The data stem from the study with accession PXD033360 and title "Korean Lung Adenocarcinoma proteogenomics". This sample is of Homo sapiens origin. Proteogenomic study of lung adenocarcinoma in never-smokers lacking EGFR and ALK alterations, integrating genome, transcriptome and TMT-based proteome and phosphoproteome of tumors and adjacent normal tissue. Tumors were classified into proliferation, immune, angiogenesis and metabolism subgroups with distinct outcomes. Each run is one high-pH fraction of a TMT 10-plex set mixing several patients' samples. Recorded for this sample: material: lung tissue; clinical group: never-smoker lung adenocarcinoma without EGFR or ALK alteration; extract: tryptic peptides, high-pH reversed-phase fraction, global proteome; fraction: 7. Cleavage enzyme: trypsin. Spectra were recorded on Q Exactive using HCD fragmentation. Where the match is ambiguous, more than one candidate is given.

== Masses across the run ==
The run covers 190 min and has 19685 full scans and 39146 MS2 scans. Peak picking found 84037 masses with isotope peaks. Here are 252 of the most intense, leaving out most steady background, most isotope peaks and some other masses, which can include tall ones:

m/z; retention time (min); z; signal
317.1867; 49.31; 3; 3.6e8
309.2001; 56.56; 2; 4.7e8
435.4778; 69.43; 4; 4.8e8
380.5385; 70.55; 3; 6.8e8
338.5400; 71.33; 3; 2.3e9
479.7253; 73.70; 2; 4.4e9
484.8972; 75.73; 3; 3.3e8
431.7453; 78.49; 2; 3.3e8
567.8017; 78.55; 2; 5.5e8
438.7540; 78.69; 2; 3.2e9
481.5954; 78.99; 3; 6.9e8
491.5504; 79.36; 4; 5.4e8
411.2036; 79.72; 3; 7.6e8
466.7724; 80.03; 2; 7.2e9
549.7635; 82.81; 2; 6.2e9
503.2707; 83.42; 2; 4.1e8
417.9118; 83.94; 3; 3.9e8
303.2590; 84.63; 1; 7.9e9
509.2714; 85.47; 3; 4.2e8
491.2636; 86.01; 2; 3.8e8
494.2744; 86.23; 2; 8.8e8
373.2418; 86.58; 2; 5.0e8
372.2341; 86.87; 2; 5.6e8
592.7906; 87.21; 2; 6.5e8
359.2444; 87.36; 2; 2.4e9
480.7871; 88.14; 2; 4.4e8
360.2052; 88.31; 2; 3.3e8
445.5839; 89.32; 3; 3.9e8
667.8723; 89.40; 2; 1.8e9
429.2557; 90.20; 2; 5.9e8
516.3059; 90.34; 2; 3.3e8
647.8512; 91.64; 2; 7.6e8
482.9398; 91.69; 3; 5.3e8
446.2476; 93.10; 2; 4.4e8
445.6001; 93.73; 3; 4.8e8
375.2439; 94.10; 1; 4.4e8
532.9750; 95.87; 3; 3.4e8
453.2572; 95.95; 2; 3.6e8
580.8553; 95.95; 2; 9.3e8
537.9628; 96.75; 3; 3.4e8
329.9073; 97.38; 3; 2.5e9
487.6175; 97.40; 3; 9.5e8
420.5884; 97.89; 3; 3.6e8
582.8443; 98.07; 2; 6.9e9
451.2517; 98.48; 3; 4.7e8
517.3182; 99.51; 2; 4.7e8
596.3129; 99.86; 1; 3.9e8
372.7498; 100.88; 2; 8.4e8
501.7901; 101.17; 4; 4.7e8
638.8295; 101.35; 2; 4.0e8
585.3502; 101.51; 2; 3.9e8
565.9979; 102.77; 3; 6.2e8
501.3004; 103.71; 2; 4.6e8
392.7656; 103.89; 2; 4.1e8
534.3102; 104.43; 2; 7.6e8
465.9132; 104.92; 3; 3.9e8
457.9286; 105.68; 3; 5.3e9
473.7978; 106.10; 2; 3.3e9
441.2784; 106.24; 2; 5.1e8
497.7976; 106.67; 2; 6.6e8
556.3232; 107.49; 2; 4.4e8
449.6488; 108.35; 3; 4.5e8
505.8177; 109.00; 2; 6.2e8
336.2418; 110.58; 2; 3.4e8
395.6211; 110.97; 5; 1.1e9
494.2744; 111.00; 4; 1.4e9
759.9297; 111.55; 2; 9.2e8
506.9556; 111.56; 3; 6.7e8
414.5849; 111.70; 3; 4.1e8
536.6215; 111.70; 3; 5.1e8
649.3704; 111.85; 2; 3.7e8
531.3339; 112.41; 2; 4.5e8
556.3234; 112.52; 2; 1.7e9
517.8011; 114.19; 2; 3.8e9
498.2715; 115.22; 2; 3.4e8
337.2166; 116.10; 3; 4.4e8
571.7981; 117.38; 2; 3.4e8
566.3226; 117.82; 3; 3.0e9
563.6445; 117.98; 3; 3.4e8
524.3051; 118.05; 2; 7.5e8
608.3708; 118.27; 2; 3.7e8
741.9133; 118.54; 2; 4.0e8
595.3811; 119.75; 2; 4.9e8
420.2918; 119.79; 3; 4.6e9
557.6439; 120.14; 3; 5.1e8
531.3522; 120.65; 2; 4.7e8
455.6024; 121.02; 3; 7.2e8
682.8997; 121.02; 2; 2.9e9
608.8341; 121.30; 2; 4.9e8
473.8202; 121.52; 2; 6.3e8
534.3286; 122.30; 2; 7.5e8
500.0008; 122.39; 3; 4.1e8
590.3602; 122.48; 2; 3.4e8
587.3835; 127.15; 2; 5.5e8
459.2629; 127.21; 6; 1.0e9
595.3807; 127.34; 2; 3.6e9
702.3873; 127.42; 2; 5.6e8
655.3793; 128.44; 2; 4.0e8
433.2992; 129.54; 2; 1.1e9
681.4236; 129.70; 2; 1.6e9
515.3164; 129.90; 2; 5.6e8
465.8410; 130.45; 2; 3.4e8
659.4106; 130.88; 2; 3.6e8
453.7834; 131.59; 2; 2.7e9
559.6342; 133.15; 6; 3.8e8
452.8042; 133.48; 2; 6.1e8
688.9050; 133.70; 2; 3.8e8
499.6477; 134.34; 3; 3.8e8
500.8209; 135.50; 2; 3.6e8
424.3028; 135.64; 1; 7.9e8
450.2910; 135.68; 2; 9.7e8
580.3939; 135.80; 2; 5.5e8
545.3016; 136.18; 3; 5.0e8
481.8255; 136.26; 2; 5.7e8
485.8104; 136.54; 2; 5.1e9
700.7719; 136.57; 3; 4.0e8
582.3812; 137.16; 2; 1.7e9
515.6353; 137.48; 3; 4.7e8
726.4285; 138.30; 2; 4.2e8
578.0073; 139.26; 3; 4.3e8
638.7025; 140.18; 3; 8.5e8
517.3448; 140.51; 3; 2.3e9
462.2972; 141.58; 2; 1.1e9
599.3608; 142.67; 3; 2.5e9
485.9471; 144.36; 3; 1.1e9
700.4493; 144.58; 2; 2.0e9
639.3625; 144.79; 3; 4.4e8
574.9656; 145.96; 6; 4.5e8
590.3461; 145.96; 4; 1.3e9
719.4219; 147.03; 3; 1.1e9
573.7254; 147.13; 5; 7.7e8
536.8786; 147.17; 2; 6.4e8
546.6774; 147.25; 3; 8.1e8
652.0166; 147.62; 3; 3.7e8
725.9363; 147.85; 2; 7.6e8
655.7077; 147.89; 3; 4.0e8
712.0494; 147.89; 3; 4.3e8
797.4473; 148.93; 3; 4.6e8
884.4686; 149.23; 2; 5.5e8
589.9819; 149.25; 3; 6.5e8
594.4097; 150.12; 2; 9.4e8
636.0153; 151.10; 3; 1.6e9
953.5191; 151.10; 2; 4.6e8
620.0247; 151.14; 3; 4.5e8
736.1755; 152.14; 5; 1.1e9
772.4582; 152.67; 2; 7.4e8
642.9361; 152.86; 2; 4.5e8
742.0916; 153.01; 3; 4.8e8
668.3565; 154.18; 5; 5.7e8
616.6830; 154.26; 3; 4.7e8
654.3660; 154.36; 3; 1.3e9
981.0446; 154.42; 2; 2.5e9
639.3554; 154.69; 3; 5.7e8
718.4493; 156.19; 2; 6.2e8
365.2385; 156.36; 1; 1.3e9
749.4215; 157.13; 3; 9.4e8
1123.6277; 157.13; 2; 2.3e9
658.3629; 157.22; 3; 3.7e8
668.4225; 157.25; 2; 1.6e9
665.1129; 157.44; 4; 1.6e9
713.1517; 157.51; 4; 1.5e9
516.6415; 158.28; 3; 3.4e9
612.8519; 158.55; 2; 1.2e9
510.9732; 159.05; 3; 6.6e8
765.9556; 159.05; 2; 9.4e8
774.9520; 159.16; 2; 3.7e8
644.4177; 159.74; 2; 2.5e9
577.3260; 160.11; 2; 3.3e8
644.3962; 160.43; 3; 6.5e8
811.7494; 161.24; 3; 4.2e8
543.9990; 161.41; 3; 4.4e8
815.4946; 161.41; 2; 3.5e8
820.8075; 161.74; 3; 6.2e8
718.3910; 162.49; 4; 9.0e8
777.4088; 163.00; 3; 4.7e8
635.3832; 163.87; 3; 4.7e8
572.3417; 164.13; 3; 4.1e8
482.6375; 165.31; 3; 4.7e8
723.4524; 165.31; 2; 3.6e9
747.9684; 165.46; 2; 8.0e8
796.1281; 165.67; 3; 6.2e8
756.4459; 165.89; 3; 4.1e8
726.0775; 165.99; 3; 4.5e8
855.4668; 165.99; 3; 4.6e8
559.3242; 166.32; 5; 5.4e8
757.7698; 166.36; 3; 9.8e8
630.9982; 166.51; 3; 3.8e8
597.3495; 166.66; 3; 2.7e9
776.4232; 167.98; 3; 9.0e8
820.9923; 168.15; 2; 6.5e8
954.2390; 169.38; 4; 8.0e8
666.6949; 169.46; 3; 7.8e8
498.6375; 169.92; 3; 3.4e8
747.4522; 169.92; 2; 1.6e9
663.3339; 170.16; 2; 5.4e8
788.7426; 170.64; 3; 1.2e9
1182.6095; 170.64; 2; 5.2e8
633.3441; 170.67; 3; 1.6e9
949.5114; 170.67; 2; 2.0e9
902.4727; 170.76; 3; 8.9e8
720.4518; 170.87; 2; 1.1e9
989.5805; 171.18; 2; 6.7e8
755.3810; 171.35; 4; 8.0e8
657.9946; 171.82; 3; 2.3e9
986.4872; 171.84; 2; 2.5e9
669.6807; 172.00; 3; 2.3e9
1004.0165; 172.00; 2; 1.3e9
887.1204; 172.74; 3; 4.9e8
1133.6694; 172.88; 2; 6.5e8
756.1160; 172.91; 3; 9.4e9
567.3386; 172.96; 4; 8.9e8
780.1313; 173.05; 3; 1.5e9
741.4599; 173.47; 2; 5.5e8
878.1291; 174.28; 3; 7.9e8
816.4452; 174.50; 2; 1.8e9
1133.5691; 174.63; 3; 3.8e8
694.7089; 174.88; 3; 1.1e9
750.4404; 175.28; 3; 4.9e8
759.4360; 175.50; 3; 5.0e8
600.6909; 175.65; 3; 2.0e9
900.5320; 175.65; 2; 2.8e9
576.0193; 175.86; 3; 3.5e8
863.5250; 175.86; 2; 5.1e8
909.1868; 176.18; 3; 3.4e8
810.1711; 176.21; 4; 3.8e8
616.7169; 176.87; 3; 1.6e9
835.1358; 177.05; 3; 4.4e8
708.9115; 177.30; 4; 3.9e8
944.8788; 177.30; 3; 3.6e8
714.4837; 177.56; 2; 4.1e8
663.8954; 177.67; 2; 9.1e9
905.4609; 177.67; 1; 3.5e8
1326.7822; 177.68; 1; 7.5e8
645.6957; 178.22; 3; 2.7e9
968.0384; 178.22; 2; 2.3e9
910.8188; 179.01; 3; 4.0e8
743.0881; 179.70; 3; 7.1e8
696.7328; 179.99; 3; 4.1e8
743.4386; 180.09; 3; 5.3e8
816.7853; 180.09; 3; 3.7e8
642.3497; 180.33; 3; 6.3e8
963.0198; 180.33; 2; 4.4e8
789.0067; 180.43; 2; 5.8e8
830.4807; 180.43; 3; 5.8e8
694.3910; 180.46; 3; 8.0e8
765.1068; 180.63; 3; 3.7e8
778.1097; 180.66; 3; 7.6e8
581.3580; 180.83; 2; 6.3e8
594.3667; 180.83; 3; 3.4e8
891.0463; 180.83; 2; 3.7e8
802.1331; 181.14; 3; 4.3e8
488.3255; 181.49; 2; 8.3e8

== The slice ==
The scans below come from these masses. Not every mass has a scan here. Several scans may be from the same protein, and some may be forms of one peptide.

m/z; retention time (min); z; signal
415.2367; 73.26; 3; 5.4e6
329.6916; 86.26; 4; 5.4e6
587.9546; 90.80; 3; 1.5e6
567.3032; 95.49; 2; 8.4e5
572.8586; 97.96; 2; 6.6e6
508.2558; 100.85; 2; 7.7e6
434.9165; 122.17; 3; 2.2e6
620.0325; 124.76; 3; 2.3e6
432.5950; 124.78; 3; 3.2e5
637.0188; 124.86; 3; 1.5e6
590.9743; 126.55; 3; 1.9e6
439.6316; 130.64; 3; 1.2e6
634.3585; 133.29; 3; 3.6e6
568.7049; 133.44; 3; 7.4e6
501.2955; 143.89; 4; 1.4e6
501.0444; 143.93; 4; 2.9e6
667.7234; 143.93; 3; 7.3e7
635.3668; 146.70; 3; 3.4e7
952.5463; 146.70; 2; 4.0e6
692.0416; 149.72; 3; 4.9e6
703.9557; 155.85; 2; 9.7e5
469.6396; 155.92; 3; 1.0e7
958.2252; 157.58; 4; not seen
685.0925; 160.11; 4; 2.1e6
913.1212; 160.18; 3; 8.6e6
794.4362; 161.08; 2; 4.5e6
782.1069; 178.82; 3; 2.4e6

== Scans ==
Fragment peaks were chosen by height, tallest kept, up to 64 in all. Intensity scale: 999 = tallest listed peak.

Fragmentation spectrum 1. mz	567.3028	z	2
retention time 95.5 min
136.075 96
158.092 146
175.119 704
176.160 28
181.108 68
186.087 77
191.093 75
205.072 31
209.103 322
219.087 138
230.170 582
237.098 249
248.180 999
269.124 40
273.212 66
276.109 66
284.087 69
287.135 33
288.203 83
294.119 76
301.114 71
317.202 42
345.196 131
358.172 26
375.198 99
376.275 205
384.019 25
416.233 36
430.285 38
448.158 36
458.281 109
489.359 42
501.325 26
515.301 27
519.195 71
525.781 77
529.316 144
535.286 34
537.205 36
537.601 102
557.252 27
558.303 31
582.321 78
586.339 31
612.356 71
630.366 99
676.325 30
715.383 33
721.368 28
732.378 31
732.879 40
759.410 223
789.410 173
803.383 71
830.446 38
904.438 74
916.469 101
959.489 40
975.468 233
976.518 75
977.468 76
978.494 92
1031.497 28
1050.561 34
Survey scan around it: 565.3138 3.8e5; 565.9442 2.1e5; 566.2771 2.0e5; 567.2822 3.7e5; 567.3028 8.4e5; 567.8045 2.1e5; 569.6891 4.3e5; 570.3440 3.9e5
Ranking:
* (+229.16)-DLATEAER | 0.99
Protein: Ciliary rootlet coiled-coil protein 2 (CROCC2, H7BZ55)
Identified fragments:
158.092 → y(1)-NH3
175.119 → y(1)
230.170 → intact tag
287.135 → y(2)-NH3
317.202 → a(1)
345.196 → b(1)
358.172 → y(3)-NH3
375.198 → y(3)
430.285 → a(2)
458.281 → b(2)
501.325 → a(3)
529.316 → b(3)
558.303 → parent-H2O++
612.356 → b(4)-H2O
630.366 → b(4)
676.325 → y(6)
759.410 → b(5)
789.410 → y(7)
830.446 → b(6)
959.489 → b(7)

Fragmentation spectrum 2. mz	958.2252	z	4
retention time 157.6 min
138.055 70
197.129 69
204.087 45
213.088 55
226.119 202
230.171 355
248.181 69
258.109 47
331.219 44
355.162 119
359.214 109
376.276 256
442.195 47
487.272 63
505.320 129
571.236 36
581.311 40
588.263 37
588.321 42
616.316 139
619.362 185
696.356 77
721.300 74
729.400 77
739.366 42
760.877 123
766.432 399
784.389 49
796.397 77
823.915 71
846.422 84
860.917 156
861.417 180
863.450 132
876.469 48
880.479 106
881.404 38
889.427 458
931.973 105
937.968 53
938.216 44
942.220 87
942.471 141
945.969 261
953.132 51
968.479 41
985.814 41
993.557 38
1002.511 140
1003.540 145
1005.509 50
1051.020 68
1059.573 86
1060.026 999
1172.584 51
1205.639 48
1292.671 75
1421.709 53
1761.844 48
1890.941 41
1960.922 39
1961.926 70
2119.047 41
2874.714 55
Ranking:
* (+229.16)-EQEIFERTEEAEGILDPQESEM(+15.99)LNFNEK(+229.16) isolated at M+1 | 0.85
* something unlisted | 0.15
Protein: B box and SPRY domain-containing protein (BSPRY, Q5W0U4)
Identified fragments:
213.088 → DP internal
226.119 → PQ internal
230.171 → intact tag
258.109 → QE internal
331.219 → a(1)
355.162 → PQE internal
359.214 → b(1)
376.276 → y(1)
442.195 → PQES internal
487.272 → b(2)
505.320 → y(2)
571.236 → PQESE internal
581.311 → b(7)++
588.321 → a(3)
616.316 → b(3)
619.362 → y(3)
696.356 → b(9)++
729.400 → b(4)
760.877 → b(10)++
766.432 → y(4)
796.397 → b(11)++
860.917 → b(12)++
861.417 → b(12)++ isotope
863.450 → y(5)-NH3
876.469 → b(5)
880.479 → y(5)
889.427 → b(13)++
945.969 → b(14)++
993.557 → y(6)
1002.511 → b(15)++
1005.509 → b(6)
1051.020 → b(16)-H2O++
1060.026 → b(16)++
1172.584 → b(18)++
1205.639 → y(8)-CH4SO
1292.671 → y(9)-CH4SO
1421.709 → y(10)-CH4SO
1761.844 → y(13)-CH4SO
1890.941 → b(14)
2119.047 → b(16)

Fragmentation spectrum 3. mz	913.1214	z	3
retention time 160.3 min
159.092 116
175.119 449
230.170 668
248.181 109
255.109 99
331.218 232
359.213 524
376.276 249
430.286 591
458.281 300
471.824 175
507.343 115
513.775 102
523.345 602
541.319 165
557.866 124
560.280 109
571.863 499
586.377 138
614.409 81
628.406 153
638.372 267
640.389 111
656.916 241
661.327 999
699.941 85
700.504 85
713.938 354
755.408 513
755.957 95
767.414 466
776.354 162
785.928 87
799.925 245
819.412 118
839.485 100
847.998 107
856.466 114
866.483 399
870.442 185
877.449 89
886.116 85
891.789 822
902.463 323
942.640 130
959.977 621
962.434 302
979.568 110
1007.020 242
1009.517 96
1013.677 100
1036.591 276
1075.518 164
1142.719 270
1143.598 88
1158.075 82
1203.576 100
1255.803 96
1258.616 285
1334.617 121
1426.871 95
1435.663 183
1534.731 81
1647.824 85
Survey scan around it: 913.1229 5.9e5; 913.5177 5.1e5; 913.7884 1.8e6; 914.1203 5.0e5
Ranking:
* (+229.16)-EVM(+15.99)VDDRLVTMQIWDTAGQER | 0.99
Protein: Ras-related protein Rab-7a (RAB7A, P51149)
Identified fragments:
159.092 → imm(W)
175.119 → y(1)
230.170 → intact tag
331.218 → a(1)
359.213 → b(1)
430.286 → a(2)
458.281 → b(2)
541.319 → b(3)-CH4SO
560.280 → y(5)
640.389 → b(4)-CH4SO
661.327 → y(6)
776.354 → y(7)
819.412 → b(5)
870.442 → b(6)-CH4SO
891.789 → parent-CH4SO+++
902.463 → y(15)++
959.977 → y(16)++
962.434 → y(8)
1075.518 → y(9)
1203.576 → y(10)
1334.617 → y(11)
1435.663 → y(12)
1534.731 → y(13)
1647.824 → y(14)

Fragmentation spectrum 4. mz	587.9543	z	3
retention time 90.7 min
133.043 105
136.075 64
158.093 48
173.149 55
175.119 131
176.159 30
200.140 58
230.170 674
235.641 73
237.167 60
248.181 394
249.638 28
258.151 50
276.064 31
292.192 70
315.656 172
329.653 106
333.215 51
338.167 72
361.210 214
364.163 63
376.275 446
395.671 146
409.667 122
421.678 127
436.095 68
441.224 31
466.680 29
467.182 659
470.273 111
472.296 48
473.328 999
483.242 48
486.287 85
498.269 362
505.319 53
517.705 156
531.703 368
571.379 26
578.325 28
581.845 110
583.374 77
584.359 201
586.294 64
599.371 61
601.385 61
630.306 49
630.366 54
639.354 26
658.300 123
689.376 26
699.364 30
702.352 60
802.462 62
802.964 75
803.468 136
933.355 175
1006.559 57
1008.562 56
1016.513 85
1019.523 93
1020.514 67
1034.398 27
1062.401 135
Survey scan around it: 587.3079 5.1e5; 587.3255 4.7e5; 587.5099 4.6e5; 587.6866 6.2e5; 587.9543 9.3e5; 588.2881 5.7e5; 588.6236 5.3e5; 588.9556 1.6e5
Ranking:
* (+229.16)-MHC(+57.02)C(+57.02)DEVQPK(+229.16) | 0.99
Protein: DNA replication licensing factor MCM6 (MCM6, Q14566)
Identified fragments:
133.043 → imm(C(cam))
230.170 → intact tag
237.167 → y(2)++
249.638 → b(2)++
276.064 → C(+57.02)D internal
329.653 → b(3)++
333.215 → a(1)
361.210 → b(1)
376.275 → y(1)
409.667 → b(4)++
436.095 → C(+57.02)C(+57.02)D internal
467.182 → b(5)++
470.273 → a(2)
473.328 → y(2)
498.269 → b(2)
531.703 → b(6)++
583.374 → y(3)-H2O
584.359 → y(3)-NH3
601.385 → y(3)
630.306 → a(3)
658.300 → b(3)
933.355 → b(5)
1034.398 → a(6)
1062.401 → b(6)

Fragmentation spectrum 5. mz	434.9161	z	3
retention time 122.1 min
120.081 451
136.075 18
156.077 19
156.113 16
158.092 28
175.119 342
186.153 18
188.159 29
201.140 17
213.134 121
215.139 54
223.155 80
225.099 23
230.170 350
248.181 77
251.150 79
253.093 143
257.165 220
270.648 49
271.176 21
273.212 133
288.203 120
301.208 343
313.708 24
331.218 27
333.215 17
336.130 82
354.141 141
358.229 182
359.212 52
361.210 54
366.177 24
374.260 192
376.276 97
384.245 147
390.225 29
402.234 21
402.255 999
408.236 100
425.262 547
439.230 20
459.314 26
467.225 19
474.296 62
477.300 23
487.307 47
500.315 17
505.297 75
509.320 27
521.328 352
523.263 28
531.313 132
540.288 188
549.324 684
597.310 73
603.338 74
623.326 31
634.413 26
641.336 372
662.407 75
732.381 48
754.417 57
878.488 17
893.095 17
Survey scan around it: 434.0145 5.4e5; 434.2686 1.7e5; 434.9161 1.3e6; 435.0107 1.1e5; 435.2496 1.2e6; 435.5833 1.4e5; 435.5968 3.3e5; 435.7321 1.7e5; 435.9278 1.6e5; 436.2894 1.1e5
Ranking:
* (+229.16)-ATFITDHIR | 0.99
Protein: S-formylglutathione hydrolase (ESD, P10768)
Identified fragments:
120.081 → imm(F)
158.092 → y(1)-NH3
175.119 → y(1)
213.134 → y(3)++
215.139 → IT internal
223.155 → HI-CO internal
225.099 → DH-CO internal
230.170 → intact tag
251.150 → HI internal
253.093 → DH internal
270.648 → y(4)++
271.176 → y(2)-NH3
273.212 → a(1)
288.203 → y(2)
301.208 → b(1)
336.130 → TDH-H2O internal
354.141 → TDH internal
366.177 → DHI internal
374.260 → a(2)
384.245 → b(2)-H2O
402.255 → b(2)
408.236 → y(3)-NH3
425.262 → y(3)
467.225 → ITDH internal
521.328 → a(3)
523.263 → y(4)-NH3
531.313 → b(3)-H2O
540.288 → y(4)
549.324 → b(3)
623.326 → y(5)-H2O
634.413 → a(4)
641.336 → y(5)
662.407 → b(4)
754.417 → y(6)
878.488 → b(6)

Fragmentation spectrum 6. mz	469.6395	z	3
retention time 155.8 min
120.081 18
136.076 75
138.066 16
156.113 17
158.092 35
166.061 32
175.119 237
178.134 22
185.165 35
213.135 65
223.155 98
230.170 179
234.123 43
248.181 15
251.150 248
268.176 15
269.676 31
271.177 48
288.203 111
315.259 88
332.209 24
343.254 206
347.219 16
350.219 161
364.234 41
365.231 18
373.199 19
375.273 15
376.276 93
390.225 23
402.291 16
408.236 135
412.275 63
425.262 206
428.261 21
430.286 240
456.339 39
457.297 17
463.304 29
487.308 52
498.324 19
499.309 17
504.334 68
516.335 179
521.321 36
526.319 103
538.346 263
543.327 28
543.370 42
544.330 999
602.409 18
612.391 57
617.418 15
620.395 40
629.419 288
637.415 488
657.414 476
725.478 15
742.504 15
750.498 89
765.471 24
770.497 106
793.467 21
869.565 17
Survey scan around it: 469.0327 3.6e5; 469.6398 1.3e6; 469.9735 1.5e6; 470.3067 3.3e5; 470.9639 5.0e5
Ranking:
* (+229.16)-ISNLIVLHLR | 0.99
Protein: DNA replication licensing factor MCM6 (MCM6, Q14566)
Identified fragments:
158.092 → y(1)-NH3
175.119 → y(1)
213.135 → y(3)++
223.155 → LH-CO internal
230.170 → intact tag
251.150 → LH internal
269.676 → y(4)++
271.177 → y(2)-NH3
288.203 → y(2)
315.259 → a(1)
343.254 → b(1)
350.219 → VLH internal
364.234 → LHL internal
402.291 → a(2)
408.236 → y(3)-NH3
412.275 → b(2)-H2O
425.262 → y(3)
430.286 → b(2)
463.304 → IVLH internal
516.335 → a(3)
521.321 → y(4)-NH3
526.319 → b(3)-H2O
538.346 → y(4)
544.330 → b(3)
629.419 → a(4)
637.415 → y(5)
657.414 → b(4)
742.504 → a(5)
750.498 → y(6)
770.497 → b(5)
869.565 → b(6)

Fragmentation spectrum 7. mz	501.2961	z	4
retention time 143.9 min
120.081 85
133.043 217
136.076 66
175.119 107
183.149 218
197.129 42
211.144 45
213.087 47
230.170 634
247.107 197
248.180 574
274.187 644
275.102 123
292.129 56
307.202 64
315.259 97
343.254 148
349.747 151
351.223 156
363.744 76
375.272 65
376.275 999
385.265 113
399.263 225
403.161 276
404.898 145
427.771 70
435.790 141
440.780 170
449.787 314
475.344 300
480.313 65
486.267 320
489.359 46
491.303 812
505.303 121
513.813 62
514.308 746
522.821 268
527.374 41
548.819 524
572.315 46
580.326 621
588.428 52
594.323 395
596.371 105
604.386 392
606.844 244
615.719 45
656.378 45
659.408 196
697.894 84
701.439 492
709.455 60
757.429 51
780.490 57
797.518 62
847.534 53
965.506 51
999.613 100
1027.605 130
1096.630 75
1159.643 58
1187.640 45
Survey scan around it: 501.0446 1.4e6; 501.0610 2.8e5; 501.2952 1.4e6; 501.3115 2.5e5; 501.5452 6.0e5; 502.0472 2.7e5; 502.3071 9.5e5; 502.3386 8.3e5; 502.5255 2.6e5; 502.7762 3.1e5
Ranking:
* (+229.16)-RLNLATEC(+57.02)LPLDK(+229.16) isolated at M+1 | 0.99
Protein: tRNA methyltransferase 10 homolog C (TRMT10C, Q7L0Y3)
Identified fragments:
133.043 → imm(C(cam))
183.149 → LP-CO internal
211.144 → LP internal
230.170 → intact tag
307.202 → b(3)++
351.223 → y(4)++
363.744 → b(4)++
376.275 → y(1)
399.263 → b(5)++
403.161 → EC(+57.02)L internal
440.780 → b(6)-H2O++
449.787 → b(6)++
491.303 → y(2)
505.303 → b(7)-H2O++
514.308 → b(7)++
594.323 → b(8)++
596.371 → b(3)-NH3
604.386 → y(3)
701.439 → y(4)
709.455 → b(4)-NH3
780.490 → b(5)-NH3
797.518 → b(5)
999.613 → a(7)
1027.605 → b(7)
1159.643 → a(8)
1187.640 → b(8)

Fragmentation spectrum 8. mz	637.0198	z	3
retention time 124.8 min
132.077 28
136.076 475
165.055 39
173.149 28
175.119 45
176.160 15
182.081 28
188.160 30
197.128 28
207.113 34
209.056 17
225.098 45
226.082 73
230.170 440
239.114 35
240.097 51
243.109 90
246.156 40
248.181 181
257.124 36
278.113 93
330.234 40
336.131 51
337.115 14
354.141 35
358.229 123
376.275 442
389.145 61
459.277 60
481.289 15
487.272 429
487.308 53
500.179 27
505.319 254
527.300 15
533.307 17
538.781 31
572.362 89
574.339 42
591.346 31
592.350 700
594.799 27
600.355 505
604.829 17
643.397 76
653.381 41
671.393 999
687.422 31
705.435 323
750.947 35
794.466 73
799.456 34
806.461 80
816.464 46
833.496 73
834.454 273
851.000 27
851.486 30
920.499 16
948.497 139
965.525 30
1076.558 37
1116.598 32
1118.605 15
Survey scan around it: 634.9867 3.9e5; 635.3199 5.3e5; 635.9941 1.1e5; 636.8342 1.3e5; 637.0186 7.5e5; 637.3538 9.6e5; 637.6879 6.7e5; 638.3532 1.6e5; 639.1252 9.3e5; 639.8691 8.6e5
Ranking:
* (+229.16)-QELAYNQQLSEK(+229.16) | 0.99
Protein: Fucose-1-phosphate guanylyltransferase (FPGT, O14772) (or a close relative)
Identified fragments:
136.076 → imm(Y)
230.170 → intact tag
243.109 → NQ internal
257.124 → QQ internal
278.113 → YN internal
330.234 → a(1)
358.229 → b(1)
376.275 → y(1)
459.277 → a(2)
487.272 → b(2)
487.308 → y(2)-H2O
505.319 → y(2)
572.362 → a(3)
574.339 → y(3)-H2O
592.350 → y(3)
600.355 → b(3)
643.397 → a(4)
653.381 → b(4)-H2O
671.393 → b(4)
687.422 → y(4)-H2O
705.435 → y(4)
806.461 → a(5)
816.464 → y(5)-NH3
833.496 → y(5)
834.454 → b(5)
920.499 → a(6)
948.497 → b(6)
1076.558 → b(7)

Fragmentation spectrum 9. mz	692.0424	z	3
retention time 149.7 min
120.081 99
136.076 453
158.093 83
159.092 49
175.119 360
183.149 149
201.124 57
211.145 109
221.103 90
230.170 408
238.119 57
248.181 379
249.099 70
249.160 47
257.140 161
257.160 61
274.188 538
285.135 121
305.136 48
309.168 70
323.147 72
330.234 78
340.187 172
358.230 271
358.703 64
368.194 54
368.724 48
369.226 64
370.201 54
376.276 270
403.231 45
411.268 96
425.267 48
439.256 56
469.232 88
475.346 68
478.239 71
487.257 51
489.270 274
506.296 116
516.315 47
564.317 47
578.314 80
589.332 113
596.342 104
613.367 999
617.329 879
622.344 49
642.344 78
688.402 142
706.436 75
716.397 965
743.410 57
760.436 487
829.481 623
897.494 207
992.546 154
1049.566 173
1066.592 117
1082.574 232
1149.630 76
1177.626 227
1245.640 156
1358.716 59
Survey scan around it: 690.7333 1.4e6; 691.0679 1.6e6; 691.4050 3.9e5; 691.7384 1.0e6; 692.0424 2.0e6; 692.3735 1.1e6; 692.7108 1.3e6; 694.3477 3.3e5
Ranking:
* (+229.16)-QMQVLYGQHFPIEVR | 0.99
Protein: Signal transducer and activator of transcription 5A (STAT5A, P42229)
Identified fragments:
120.081 → imm(F)
136.076 → imm(Y)
158.093 → y(1)-NH3
175.119 → y(1)
183.149 → PI-CO internal
211.145 → PI internal
230.170 → intact tag
257.140 → HF-CO internal
257.160 → y(2)-NH3
274.188 → y(2)
285.135 → HF internal
323.147 → GQH internal
330.234 → a(1)
340.187 → PIE internal
358.230 → b(1)
403.231 → y(3)
439.256 → PIEV internal
487.257 → FPIE internal
489.270 → b(2)
516.315 → y(4)
589.332 → a(3)
596.342 → y(5)-NH3
613.367 → y(5)
617.329 → b(3)
688.402 → a(4)
716.397 → b(4)
743.410 → y(6)-NH3
760.436 → y(6)
829.481 → b(5)
897.494 → y(7)
992.546 → b(6)
1049.566 → b(7)
1082.574 → y(9)
1149.630 → a(8)
1177.626 → b(8)
1245.640 → y(10)
1358.716 → y(11)

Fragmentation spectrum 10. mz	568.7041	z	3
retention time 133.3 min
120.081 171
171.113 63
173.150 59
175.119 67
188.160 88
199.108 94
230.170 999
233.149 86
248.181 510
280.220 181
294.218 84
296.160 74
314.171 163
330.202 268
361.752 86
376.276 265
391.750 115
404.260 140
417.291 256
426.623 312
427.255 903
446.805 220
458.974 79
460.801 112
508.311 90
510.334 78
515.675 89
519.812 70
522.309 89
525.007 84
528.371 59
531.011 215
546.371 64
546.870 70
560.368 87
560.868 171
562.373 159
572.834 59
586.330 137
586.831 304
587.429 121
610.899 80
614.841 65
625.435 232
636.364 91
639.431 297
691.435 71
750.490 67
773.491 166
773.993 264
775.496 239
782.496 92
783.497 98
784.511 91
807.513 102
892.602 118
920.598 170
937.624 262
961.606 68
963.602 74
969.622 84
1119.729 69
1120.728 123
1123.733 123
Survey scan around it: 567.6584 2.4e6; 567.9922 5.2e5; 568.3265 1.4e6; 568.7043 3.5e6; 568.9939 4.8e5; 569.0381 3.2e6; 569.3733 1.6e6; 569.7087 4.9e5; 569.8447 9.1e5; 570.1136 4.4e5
Ranking:
* (+229.16)-K(+229.16)YGLK(+229.16)PPTL | 0.99
Protein: Mitochondrial import receptor subunit TOM70 (TOMM70, O94826)
Identified fragments:
230.170 → intact tag
233.149 → y(2)
294.218 → b(1)++
296.160 → PPT internal
330.202 → y(3)
404.260 → b(3)++
427.255 → y(4)
460.801 → b(4)++
528.371 → GLK(+229.16) internal
587.429 → b(1)
639.431 → b(5)++
691.435 → YGLK(+229.16) internal
750.490 → b(2)
784.511 → y(5)
807.513 → b(3)
892.602 → a(4)
920.598 → b(4)

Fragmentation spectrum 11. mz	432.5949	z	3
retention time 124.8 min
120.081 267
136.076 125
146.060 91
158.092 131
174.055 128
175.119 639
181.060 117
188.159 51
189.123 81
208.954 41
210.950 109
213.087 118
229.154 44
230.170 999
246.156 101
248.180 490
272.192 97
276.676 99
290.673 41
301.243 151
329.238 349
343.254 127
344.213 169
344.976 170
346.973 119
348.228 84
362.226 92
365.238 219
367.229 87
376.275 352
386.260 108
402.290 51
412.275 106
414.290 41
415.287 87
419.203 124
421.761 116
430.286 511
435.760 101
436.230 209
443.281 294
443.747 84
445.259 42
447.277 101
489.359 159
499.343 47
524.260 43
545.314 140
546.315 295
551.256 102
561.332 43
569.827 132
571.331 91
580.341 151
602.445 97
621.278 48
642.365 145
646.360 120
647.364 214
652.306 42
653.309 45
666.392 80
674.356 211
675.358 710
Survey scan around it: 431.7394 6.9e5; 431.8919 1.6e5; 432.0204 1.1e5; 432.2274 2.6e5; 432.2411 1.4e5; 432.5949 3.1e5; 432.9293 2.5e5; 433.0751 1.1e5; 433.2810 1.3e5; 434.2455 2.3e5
Ranking: unknown

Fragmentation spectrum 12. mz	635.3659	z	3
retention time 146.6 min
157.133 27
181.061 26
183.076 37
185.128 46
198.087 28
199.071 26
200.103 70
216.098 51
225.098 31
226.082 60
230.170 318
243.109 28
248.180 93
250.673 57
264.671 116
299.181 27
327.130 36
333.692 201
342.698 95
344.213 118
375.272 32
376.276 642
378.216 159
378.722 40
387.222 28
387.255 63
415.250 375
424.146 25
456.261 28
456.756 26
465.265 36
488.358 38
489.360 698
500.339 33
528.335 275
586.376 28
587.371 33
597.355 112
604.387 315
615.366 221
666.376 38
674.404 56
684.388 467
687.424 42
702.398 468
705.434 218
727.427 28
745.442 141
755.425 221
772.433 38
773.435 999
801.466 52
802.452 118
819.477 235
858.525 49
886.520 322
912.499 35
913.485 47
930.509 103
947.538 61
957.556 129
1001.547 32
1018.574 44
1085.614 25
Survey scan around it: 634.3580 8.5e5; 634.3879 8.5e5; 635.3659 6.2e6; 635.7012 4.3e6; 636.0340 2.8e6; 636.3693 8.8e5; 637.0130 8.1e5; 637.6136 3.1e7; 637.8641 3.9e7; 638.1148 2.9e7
Ranking:
* (+229.16)-NALSSALAQNTDLK(+229.16) | 0.99
Protein: Oxysterol-binding protein-related protein 3 (OSBPL3, Q9H4L5)
Identified fragments:
157.133 → AL-CO internal
185.128 → AL internal
198.087 → NT-H2O internal
200.103 → AQ internal
216.098 → NT internal
230.170 → intact tag
243.109 → QN internal
344.213 → b(1)
376.276 → y(1)
387.255 → a(2)
415.250 → b(2)
465.265 → y(6)-H2O++
489.360 → y(2)
500.339 → a(3)
528.335 → b(3)
586.376 → y(3)-H2O
587.371 → a(4)
597.355 → b(4)-H2O
604.387 → y(3)
615.366 → b(4)
674.404 → a(5)
684.388 → b(5)-H2O
687.424 → y(4)-H2O
702.398 → b(5)
705.434 → y(4)
745.442 → a(6)
755.425 → b(6)-H2O
772.433 → y(13)-NH3++
773.435 → b(6)
801.466 → y(5)-H2O
802.452 → y(5)-NH3
819.477 → y(5)
858.525 → a(7)
886.520 → b(7)
930.509 → y(6)-NH3
947.538 → y(6)
957.556 → b(8)
1001.547 → y(7)-NH3
1018.574 → y(7)
1085.614 → b(9)

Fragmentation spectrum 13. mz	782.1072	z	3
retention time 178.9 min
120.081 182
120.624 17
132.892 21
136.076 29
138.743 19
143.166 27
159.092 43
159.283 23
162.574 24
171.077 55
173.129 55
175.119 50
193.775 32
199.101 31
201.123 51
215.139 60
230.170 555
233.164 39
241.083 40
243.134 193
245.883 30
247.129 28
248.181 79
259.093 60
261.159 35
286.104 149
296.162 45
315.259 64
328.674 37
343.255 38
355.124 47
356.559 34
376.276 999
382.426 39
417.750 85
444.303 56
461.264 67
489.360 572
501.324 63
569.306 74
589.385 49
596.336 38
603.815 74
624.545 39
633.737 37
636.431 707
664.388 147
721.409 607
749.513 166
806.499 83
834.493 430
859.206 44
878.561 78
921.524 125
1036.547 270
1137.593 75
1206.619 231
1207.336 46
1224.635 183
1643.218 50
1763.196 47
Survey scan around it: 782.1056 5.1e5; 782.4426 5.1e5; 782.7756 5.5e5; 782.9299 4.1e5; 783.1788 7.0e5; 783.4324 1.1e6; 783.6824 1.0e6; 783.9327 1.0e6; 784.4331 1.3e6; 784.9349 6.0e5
Ranking:
* (+229.16)-LTGYGISDTSLEEIFLK(+229.16) | 0.99
Protein: Phospholipid-transporting ATPase ABCA7 (ABCA7, Q8IZY2)
Identified fragments:
120.081 → imm(F)
136.076 → imm(Y)
173.129 → IS-CO internal
201.123 → IS internal
215.139 → LE-CO internal
230.170 → intact tag
233.164 → IF-CO internal
241.083 → EE-H2O internal
243.134 → LE internal
259.093 → EE internal
261.159 → IF internal
315.259 → a(1)
343.255 → b(1)
376.276 → y(1)
444.303 → b(2)
489.360 → y(2)
501.324 → b(3)
636.431 → y(3)
664.388 → b(4)
721.409 → b(5)
749.513 → y(4)
806.499 → a(6)
834.493 → b(6)
878.561 → y(5)
921.524 → b(7)
1036.547 → b(8)
1137.593 → b(9)
1206.619 → b(10)-H2O
1224.635 → b(10)

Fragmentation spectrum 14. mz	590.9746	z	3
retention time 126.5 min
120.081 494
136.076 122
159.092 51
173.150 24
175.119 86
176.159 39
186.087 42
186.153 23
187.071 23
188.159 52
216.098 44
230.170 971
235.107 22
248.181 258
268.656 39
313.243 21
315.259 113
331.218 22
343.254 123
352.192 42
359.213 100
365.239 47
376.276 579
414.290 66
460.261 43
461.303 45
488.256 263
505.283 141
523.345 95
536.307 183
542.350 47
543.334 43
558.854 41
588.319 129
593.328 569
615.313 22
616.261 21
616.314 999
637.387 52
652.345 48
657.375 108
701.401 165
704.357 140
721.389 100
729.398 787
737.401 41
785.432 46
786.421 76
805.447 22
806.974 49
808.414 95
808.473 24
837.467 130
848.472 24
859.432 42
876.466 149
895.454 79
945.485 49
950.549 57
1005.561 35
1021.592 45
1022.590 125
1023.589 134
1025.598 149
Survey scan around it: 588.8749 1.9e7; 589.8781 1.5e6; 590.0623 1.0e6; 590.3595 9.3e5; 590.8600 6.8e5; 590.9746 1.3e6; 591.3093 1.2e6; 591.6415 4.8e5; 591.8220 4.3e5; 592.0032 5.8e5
Ranking:
* (+229.16)-EEQLFSSQGC(+57.02)K(+229.16) | 0.99
Protein: Torsin-3A (TOR3A, Q9H497)
Identified fragments:
120.081 → imm(F)
186.087 → QG internal
216.098 → SQ internal
230.170 → intact tag
235.107 → FS internal
268.656 → y(2)++
331.218 → a(1)
359.213 → b(1)
376.276 → y(1)
460.261 → a(2)
488.256 → b(2)
536.307 → y(2)
588.319 → a(3)
593.328 → y(3)
616.314 → b(3)
701.401 → a(4)
704.357 → y(4)-NH3
721.389 → y(4)
729.398 → b(4)
808.414 → y(5)
848.472 → a(5)
859.432 → b(5)-NH3
876.466 → b(5)
895.454 → y(6)
945.485 → b(6)-H2O

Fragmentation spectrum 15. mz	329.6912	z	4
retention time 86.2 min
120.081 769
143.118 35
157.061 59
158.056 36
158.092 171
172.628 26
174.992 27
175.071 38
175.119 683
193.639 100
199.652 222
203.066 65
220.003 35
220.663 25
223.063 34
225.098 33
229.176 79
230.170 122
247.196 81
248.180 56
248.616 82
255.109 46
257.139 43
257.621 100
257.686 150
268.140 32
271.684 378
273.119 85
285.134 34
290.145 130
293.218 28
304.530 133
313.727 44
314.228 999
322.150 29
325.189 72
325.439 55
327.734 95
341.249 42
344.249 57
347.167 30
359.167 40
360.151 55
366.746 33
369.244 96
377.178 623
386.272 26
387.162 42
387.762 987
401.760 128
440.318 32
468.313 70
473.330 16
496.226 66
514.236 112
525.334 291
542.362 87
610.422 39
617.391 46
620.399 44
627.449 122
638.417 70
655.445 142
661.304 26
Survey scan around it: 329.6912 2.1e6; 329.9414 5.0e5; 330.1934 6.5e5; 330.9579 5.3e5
Ranking:
* (+229.16)-RVGLFHSDR | 0.99
Protein: Polyhomeotic-like protein 2 (PHC2, Q8IXK0)
Identified fragments:
120.081 → imm(F)
158.092 → y(1)-NH3
175.071 → SD-CO internal
175.119 → y(1)
193.639 → b(1)++
203.066 → SD internal
225.098 → HS internal
230.170 → intact tag
248.616 → y(4)-H2O++
257.139 → FH-CO internal
257.621 → y(4)++
271.684 → b(3)++
273.119 → y(2)-NH3
285.134 → FH internal
290.145 → y(2)
322.150 → y(5)-H2O++
325.189 → parent-H2O++++
325.439 → parent-H2O++++ isotope
359.167 → y(3)-H2O
360.151 → y(3)-NH3
377.178 → y(3)
386.272 → b(1)
401.760 → b(5)++
468.313 → b(2)-NH3
496.226 → y(4)-H2O
514.236 → y(4)
525.334 → b(3)-NH3
542.362 → b(3)
627.449 → a(4)
638.417 → b(4)-NH3
655.445 → b(4)
661.304 → y(5)

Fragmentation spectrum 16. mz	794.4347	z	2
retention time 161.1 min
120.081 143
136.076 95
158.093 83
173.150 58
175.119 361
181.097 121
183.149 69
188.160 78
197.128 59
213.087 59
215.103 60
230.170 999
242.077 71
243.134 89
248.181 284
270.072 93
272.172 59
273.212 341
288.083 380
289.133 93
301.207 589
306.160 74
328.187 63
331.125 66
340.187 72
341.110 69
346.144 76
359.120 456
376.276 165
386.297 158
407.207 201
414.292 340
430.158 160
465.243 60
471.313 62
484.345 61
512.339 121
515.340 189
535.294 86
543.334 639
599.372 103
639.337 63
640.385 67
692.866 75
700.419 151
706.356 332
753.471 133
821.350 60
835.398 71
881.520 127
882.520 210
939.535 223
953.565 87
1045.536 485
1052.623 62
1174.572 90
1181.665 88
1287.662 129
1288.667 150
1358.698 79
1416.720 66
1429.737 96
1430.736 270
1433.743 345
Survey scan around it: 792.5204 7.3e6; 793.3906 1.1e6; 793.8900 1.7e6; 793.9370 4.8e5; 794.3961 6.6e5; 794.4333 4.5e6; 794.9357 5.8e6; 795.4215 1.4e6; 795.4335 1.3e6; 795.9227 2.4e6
Ranking:
* (+229.16)-ALEPLEGLETMR | 0.99
Protein: DNA-3-methyladenine glycosylase (MPG, P29372)
Identified fragments:
158.093 → y(1)-NH3
175.119 → y(1)
230.170 → intact tag
243.134 → LE internal
273.212 → a(1)
289.133 → y(2)-NH3
301.207 → b(1)
306.160 → y(2)
340.187 → LEP internal
386.297 → a(2)
407.207 → y(3)
414.292 → b(2)
515.340 → a(3)
543.334 → b(3)
639.337 → PLEGLE internal
640.385 → b(4)
706.356 → y(6)
753.471 → b(5)
835.398 → y(7)
882.520 → b(6)
939.535 → b(7)
1045.536 → y(9)
1052.623 → b(8)
1174.572 → y(10)
1181.665 → b(9)
1287.662 → y(11)
1288.667 → y(11) isotope

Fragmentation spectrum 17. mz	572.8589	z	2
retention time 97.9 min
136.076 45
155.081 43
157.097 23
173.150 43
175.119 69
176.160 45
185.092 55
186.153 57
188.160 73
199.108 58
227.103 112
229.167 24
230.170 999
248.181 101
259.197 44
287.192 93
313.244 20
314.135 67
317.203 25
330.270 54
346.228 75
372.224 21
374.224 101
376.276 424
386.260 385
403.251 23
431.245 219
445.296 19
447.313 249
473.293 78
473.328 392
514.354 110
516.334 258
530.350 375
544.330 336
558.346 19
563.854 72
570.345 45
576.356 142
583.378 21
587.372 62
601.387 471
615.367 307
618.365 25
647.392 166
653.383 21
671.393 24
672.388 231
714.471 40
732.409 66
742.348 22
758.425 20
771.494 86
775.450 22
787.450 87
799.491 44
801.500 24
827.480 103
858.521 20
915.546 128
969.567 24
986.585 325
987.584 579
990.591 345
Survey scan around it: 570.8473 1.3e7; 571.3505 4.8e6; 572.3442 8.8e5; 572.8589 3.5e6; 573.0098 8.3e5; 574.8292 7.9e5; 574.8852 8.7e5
Ranking:
* (+229.16)-GSGLAGPK(+229.16) | 0.99
Protein: Actin-binding protein WASF2 (WASF2, Q9Y6W5)
Identified fragments:
230.170 → intact tag
259.197 → a(1)
287.192 → b(1)
346.228 → a(2)
374.224 → b(2)
376.276 → y(1)
403.251 → a(3)
431.245 → b(3)
473.328 → y(2)
516.334 → a(4)
530.350 → y(3)
544.330 → b(4)
563.854 → parent-H2O++
583.378 → y(4)-H2O
587.372 → a(5)
601.387 → y(4)
615.367 → b(5)
672.388 → b(6)
714.471 → y(5)
771.494 → y(6)
858.521 → y(7)

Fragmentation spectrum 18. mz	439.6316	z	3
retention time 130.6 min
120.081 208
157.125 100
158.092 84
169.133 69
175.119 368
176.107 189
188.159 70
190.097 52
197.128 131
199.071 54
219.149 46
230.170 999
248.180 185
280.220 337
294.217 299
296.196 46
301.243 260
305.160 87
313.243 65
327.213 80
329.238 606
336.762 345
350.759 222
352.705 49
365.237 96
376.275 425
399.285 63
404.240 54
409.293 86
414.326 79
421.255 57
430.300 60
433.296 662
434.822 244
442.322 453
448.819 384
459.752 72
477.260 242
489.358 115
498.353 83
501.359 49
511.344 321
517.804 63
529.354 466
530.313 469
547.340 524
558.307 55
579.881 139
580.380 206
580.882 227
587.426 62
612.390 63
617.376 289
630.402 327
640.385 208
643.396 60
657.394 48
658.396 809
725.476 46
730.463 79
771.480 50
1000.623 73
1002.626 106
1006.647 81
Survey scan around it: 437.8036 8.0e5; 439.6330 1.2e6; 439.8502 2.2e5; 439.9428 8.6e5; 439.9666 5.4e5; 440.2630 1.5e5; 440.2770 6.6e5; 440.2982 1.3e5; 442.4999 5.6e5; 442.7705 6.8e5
Ranking:
* (+229.16)-K(+229.16)IPVVFR | 0.99
Protein: S-formylglutathione hydrolase (ESD, P10768)
Identified fragments:
120.081 → imm(F)
158.092 → y(1)-NH3
175.119 → y(1)
230.170 → intact tag
294.217 → b(1)++
305.160 → y(2)-NH3
350.759 → b(2)++
399.285 → b(3)++
421.255 → y(3)
448.819 → b(4)++
498.353 → b(5)++
587.426 → b(1)
617.376 → y(5)
730.463 → y(6)

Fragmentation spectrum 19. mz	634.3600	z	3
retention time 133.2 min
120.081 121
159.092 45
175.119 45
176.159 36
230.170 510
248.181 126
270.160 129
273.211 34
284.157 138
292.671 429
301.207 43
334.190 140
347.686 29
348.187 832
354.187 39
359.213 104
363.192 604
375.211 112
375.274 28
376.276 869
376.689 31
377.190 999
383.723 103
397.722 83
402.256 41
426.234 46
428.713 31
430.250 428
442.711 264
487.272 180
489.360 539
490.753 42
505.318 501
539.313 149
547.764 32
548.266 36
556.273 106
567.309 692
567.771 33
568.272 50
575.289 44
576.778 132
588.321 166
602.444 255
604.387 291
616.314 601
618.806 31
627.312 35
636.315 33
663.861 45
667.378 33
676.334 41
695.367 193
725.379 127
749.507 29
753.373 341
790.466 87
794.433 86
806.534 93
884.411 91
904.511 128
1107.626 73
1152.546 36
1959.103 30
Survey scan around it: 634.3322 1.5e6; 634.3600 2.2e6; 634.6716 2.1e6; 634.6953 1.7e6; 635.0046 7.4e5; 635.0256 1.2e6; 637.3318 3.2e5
Ranking:
* (+229.16)-AEHQVGEDGFLLK(+229.16) | 0.90
Protein: Signal transducer and activator of transcription 5A (STAT5A, P42229) (or a close relative)
Identified fragments:
120.081 → imm(F)
230.170 → intact tag
273.211 → a(1)
284.157 → b(3)++
301.207 → b(1)
348.187 → b(4)++
376.276 → y(1)
397.722 → b(5)++
402.256 → a(2)
426.234 → b(6)++
430.250 → b(2)
489.360 → y(2)
490.753 → b(7)++
539.313 → a(3)
548.266 → b(8)++
567.309 → b(3)
567.771 → b(9)-H2O++
576.778 → b(9)++
602.444 → y(3)
695.367 → b(4)
749.507 → y(4)
794.433 → b(5)
806.534 → y(5)
1107.626 → y(8)
1152.546 → b(9)
Looks chimeric with: (+229.16)-EQEHMINWVEK(+229.16) (3+, m/z 634.33): b(2) 487.272, y(2) 505.318, y(3) 604.387, b(3) 616.314, b(4) 753.373, y(4) 790.466, b(5) 884.411, y(5) 904.511

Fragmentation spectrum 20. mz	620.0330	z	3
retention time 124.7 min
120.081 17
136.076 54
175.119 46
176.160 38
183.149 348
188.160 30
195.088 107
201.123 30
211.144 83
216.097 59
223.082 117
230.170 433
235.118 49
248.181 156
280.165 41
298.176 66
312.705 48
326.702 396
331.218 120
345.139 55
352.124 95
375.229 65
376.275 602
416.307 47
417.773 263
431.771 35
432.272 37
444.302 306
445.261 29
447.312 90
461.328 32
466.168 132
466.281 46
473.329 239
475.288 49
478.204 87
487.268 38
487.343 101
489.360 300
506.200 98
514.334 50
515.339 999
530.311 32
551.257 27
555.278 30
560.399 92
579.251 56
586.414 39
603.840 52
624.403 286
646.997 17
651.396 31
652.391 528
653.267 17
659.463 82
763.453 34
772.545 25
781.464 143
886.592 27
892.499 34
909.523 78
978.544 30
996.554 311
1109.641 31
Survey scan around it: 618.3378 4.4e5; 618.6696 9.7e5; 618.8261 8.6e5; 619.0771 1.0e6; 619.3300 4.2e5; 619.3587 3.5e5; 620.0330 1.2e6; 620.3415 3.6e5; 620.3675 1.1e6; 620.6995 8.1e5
Ranking:
* (+229.16)-TLAHPISQEYLK(+229.16) | 0.99
Protein: Conserved oligomeric Golgi complex subunit 1 (COG1, Q8WTW3)
Identified fragments:
136.076 → imm(Y)
183.149 → PI-CO internal
201.123 → IS internal
211.144 → PI internal
216.097 → SQ internal
230.170 → intact tag
235.118 → HP internal
280.165 → PIS-H2O internal
298.176 → PIS internal
326.702 → b(4)++
331.218 → b(1)
345.139 → SQE internal
375.229 → b(5)++
376.275 → y(1)
416.307 → a(2)
431.771 → b(6)++
432.272 → b(6)++ isotope
444.302 → b(2)
466.281 → b(7)-H2O++
475.288 → b(7)++
487.343 → a(3)
489.360 → y(2)
515.339 → b(3)
530.311 → b(8)-H2O++
555.278 → PISQE internal
603.840 → b(9)++
624.403 → a(4)
652.391 → b(4)
763.453 → y(4)-H2O
781.464 → y(4)
892.499 → y(5)-NH3
909.523 → y(5)
978.544 → y(6)-H2O
996.554 → y(6)
1109.641 → y(7)

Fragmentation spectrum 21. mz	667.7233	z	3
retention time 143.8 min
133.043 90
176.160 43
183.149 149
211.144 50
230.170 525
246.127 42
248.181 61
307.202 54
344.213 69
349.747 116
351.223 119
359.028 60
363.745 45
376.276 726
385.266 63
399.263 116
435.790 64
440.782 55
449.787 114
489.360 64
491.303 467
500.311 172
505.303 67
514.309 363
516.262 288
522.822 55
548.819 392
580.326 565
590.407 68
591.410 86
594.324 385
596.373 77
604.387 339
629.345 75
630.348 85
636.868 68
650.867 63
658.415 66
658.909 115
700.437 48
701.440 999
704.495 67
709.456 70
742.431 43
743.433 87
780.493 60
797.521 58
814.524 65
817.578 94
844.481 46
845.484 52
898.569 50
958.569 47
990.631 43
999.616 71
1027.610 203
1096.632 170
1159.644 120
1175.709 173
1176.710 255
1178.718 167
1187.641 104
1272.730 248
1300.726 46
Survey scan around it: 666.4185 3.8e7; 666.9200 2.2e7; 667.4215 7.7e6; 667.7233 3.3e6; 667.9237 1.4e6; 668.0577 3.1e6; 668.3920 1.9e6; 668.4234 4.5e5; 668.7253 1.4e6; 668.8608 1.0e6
Ranking:
* (+229.16)-RLNLATEC(+57.02)LPLDK(+229.16) | 0.99
Protein: tRNA methyltransferase 10 homolog C (TRMT10C, Q7L0Y3)
Identified fragments:
133.043 → imm(C(cam))
183.149 → LP-CO internal
211.144 → LP internal
230.170 → intact tag
307.202 → b(3)++
351.223 → y(4)++
363.745 → b(4)++
376.276 → y(1)
399.263 → b(5)++
440.782 → b(6)-H2O++
449.787 → b(6)++
491.303 → y(2)
505.303 → b(7)-H2O++
514.309 → b(7)++
594.324 → b(8)++
596.373 → b(3)-NH3
604.387 → y(3)
629.345 → y(9)-H2O++
650.867 → b(9)++
701.440 → y(4)
709.456 → b(4)-NH3
780.493 → b(5)-NH3
797.521 → b(5)
814.524 → y(5)
898.569 → b(6)
999.616 → a(7)
1027.610 → b(7)
1159.644 → a(8)
1187.641 → b(8)
1272.730 → a(9)
1300.726 → b(9)

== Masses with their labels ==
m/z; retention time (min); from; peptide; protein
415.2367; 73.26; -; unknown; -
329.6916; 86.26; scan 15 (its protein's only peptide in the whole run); (+229.16)-RVGLFHSDR; PHC2 (rests on one peptide)
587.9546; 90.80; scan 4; (+229.16)-MHC(+57.02)C(+57.02)DEVQPK(+229.16); MCM6
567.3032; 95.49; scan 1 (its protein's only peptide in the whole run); (+229.16)-DLATEAER; CROCC2 (rests on one peptide)
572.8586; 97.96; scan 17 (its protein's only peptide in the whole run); (+229.16)-GSGLAGPK(+229.16); WASF2 (rests on one peptide)
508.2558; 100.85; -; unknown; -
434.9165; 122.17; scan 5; (+229.16)-ATFITDHIR; ESD
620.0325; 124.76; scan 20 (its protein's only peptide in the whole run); (+229.16)-TLAHPISQEYLK(+229.16); COG1 (rests on one peptide)
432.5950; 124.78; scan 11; unknown; -
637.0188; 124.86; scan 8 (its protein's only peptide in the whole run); (+229.16)-QELAYNQQLSEK(+229.16); FPGT (or a close relative) (rests on one peptide)
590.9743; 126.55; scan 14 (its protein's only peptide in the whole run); (+229.16)-EEQLFSSQGC(+57.02)K(+229.16); TOR3A (rests on one peptide)
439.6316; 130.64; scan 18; (+229.16)-K(+229.16)IPVVFR; ESD
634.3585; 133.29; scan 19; (+229.16)-AEHQVGEDGFLLK(+229.16); STAT5A (or a close relative)
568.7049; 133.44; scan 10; (+229.16)-K(+229.16)YGLK(+229.16)PPTL; TOMM70
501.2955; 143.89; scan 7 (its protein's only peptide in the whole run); (+229.16)-RLNLATEC(+57.02)LPLDK(+229.16) isolated at M+1; TRMT10C (rests on one peptide)
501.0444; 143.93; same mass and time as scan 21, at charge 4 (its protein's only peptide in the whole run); (+229.16)-RLNLATEC(+57.02)LPLDK(+229.16); TRMT10C (rests on one peptide)
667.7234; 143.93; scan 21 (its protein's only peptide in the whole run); (+229.16)-RLNLATEC(+57.02)LPLDK(+229.16); TRMT10C (rests on one peptide)
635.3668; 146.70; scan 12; (+229.16)-NALSSALAQNTDLK(+229.16); OSBPL3
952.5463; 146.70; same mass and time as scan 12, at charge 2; (+229.16)-NALSSALAQNTDLK(+229.16); OSBPL3
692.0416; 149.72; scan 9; (+229.16)-QMQVLYGQHFPIEVR; STAT5A
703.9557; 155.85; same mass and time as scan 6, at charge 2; (+229.16)-ISNLIVLHLR; MCM6
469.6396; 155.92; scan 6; (+229.16)-ISNLIVLHLR; MCM6
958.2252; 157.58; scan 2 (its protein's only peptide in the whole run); (+229.16)-EQEIFERTEEAEGILDPQESEM(+15.99)LNFNEK(+229.16) isolated at M+1; BSPRY (rests on one peptide)
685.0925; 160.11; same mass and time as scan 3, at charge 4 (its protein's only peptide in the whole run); (+229.16)-EVM(+15.99)VDDRLVTMQIWDTAGQER; RAB7A (rests on one peptide)
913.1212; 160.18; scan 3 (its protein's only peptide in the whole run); (+229.16)-EVM(+15.99)VDDRLVTMQIWDTAGQER; RAB7A (rests on one peptide)
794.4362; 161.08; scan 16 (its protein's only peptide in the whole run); (+229.16)-ALEPLEGLETMR; MPG (rests on one peptide)
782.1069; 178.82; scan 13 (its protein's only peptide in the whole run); (+229.16)-LTGYGISDTSLEEIFLK(+229.16); ABCA7 (rests on one peptide)

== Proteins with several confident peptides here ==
- Scans 4 and 6: 2 peptides of DNA replication licensing factor MCM6 (MCM6, Q14566). These scans cover residues 634-643 and 723-732 of its 821 residues.
- Scans 5 and 18: 2 peptides of S-formylglutathione hydrolase (ESD, P10768). These scans cover residues 247-253 and 266-274 of its 282 residues.
- Scans 9 and 19: 2 peptides of Signal transducer and activator of transcription 5A (STAT5A, P42229). These scans cover residues 17-31 and 72-84 of its 794 residues. 1 of the peptides could also come from a close relative.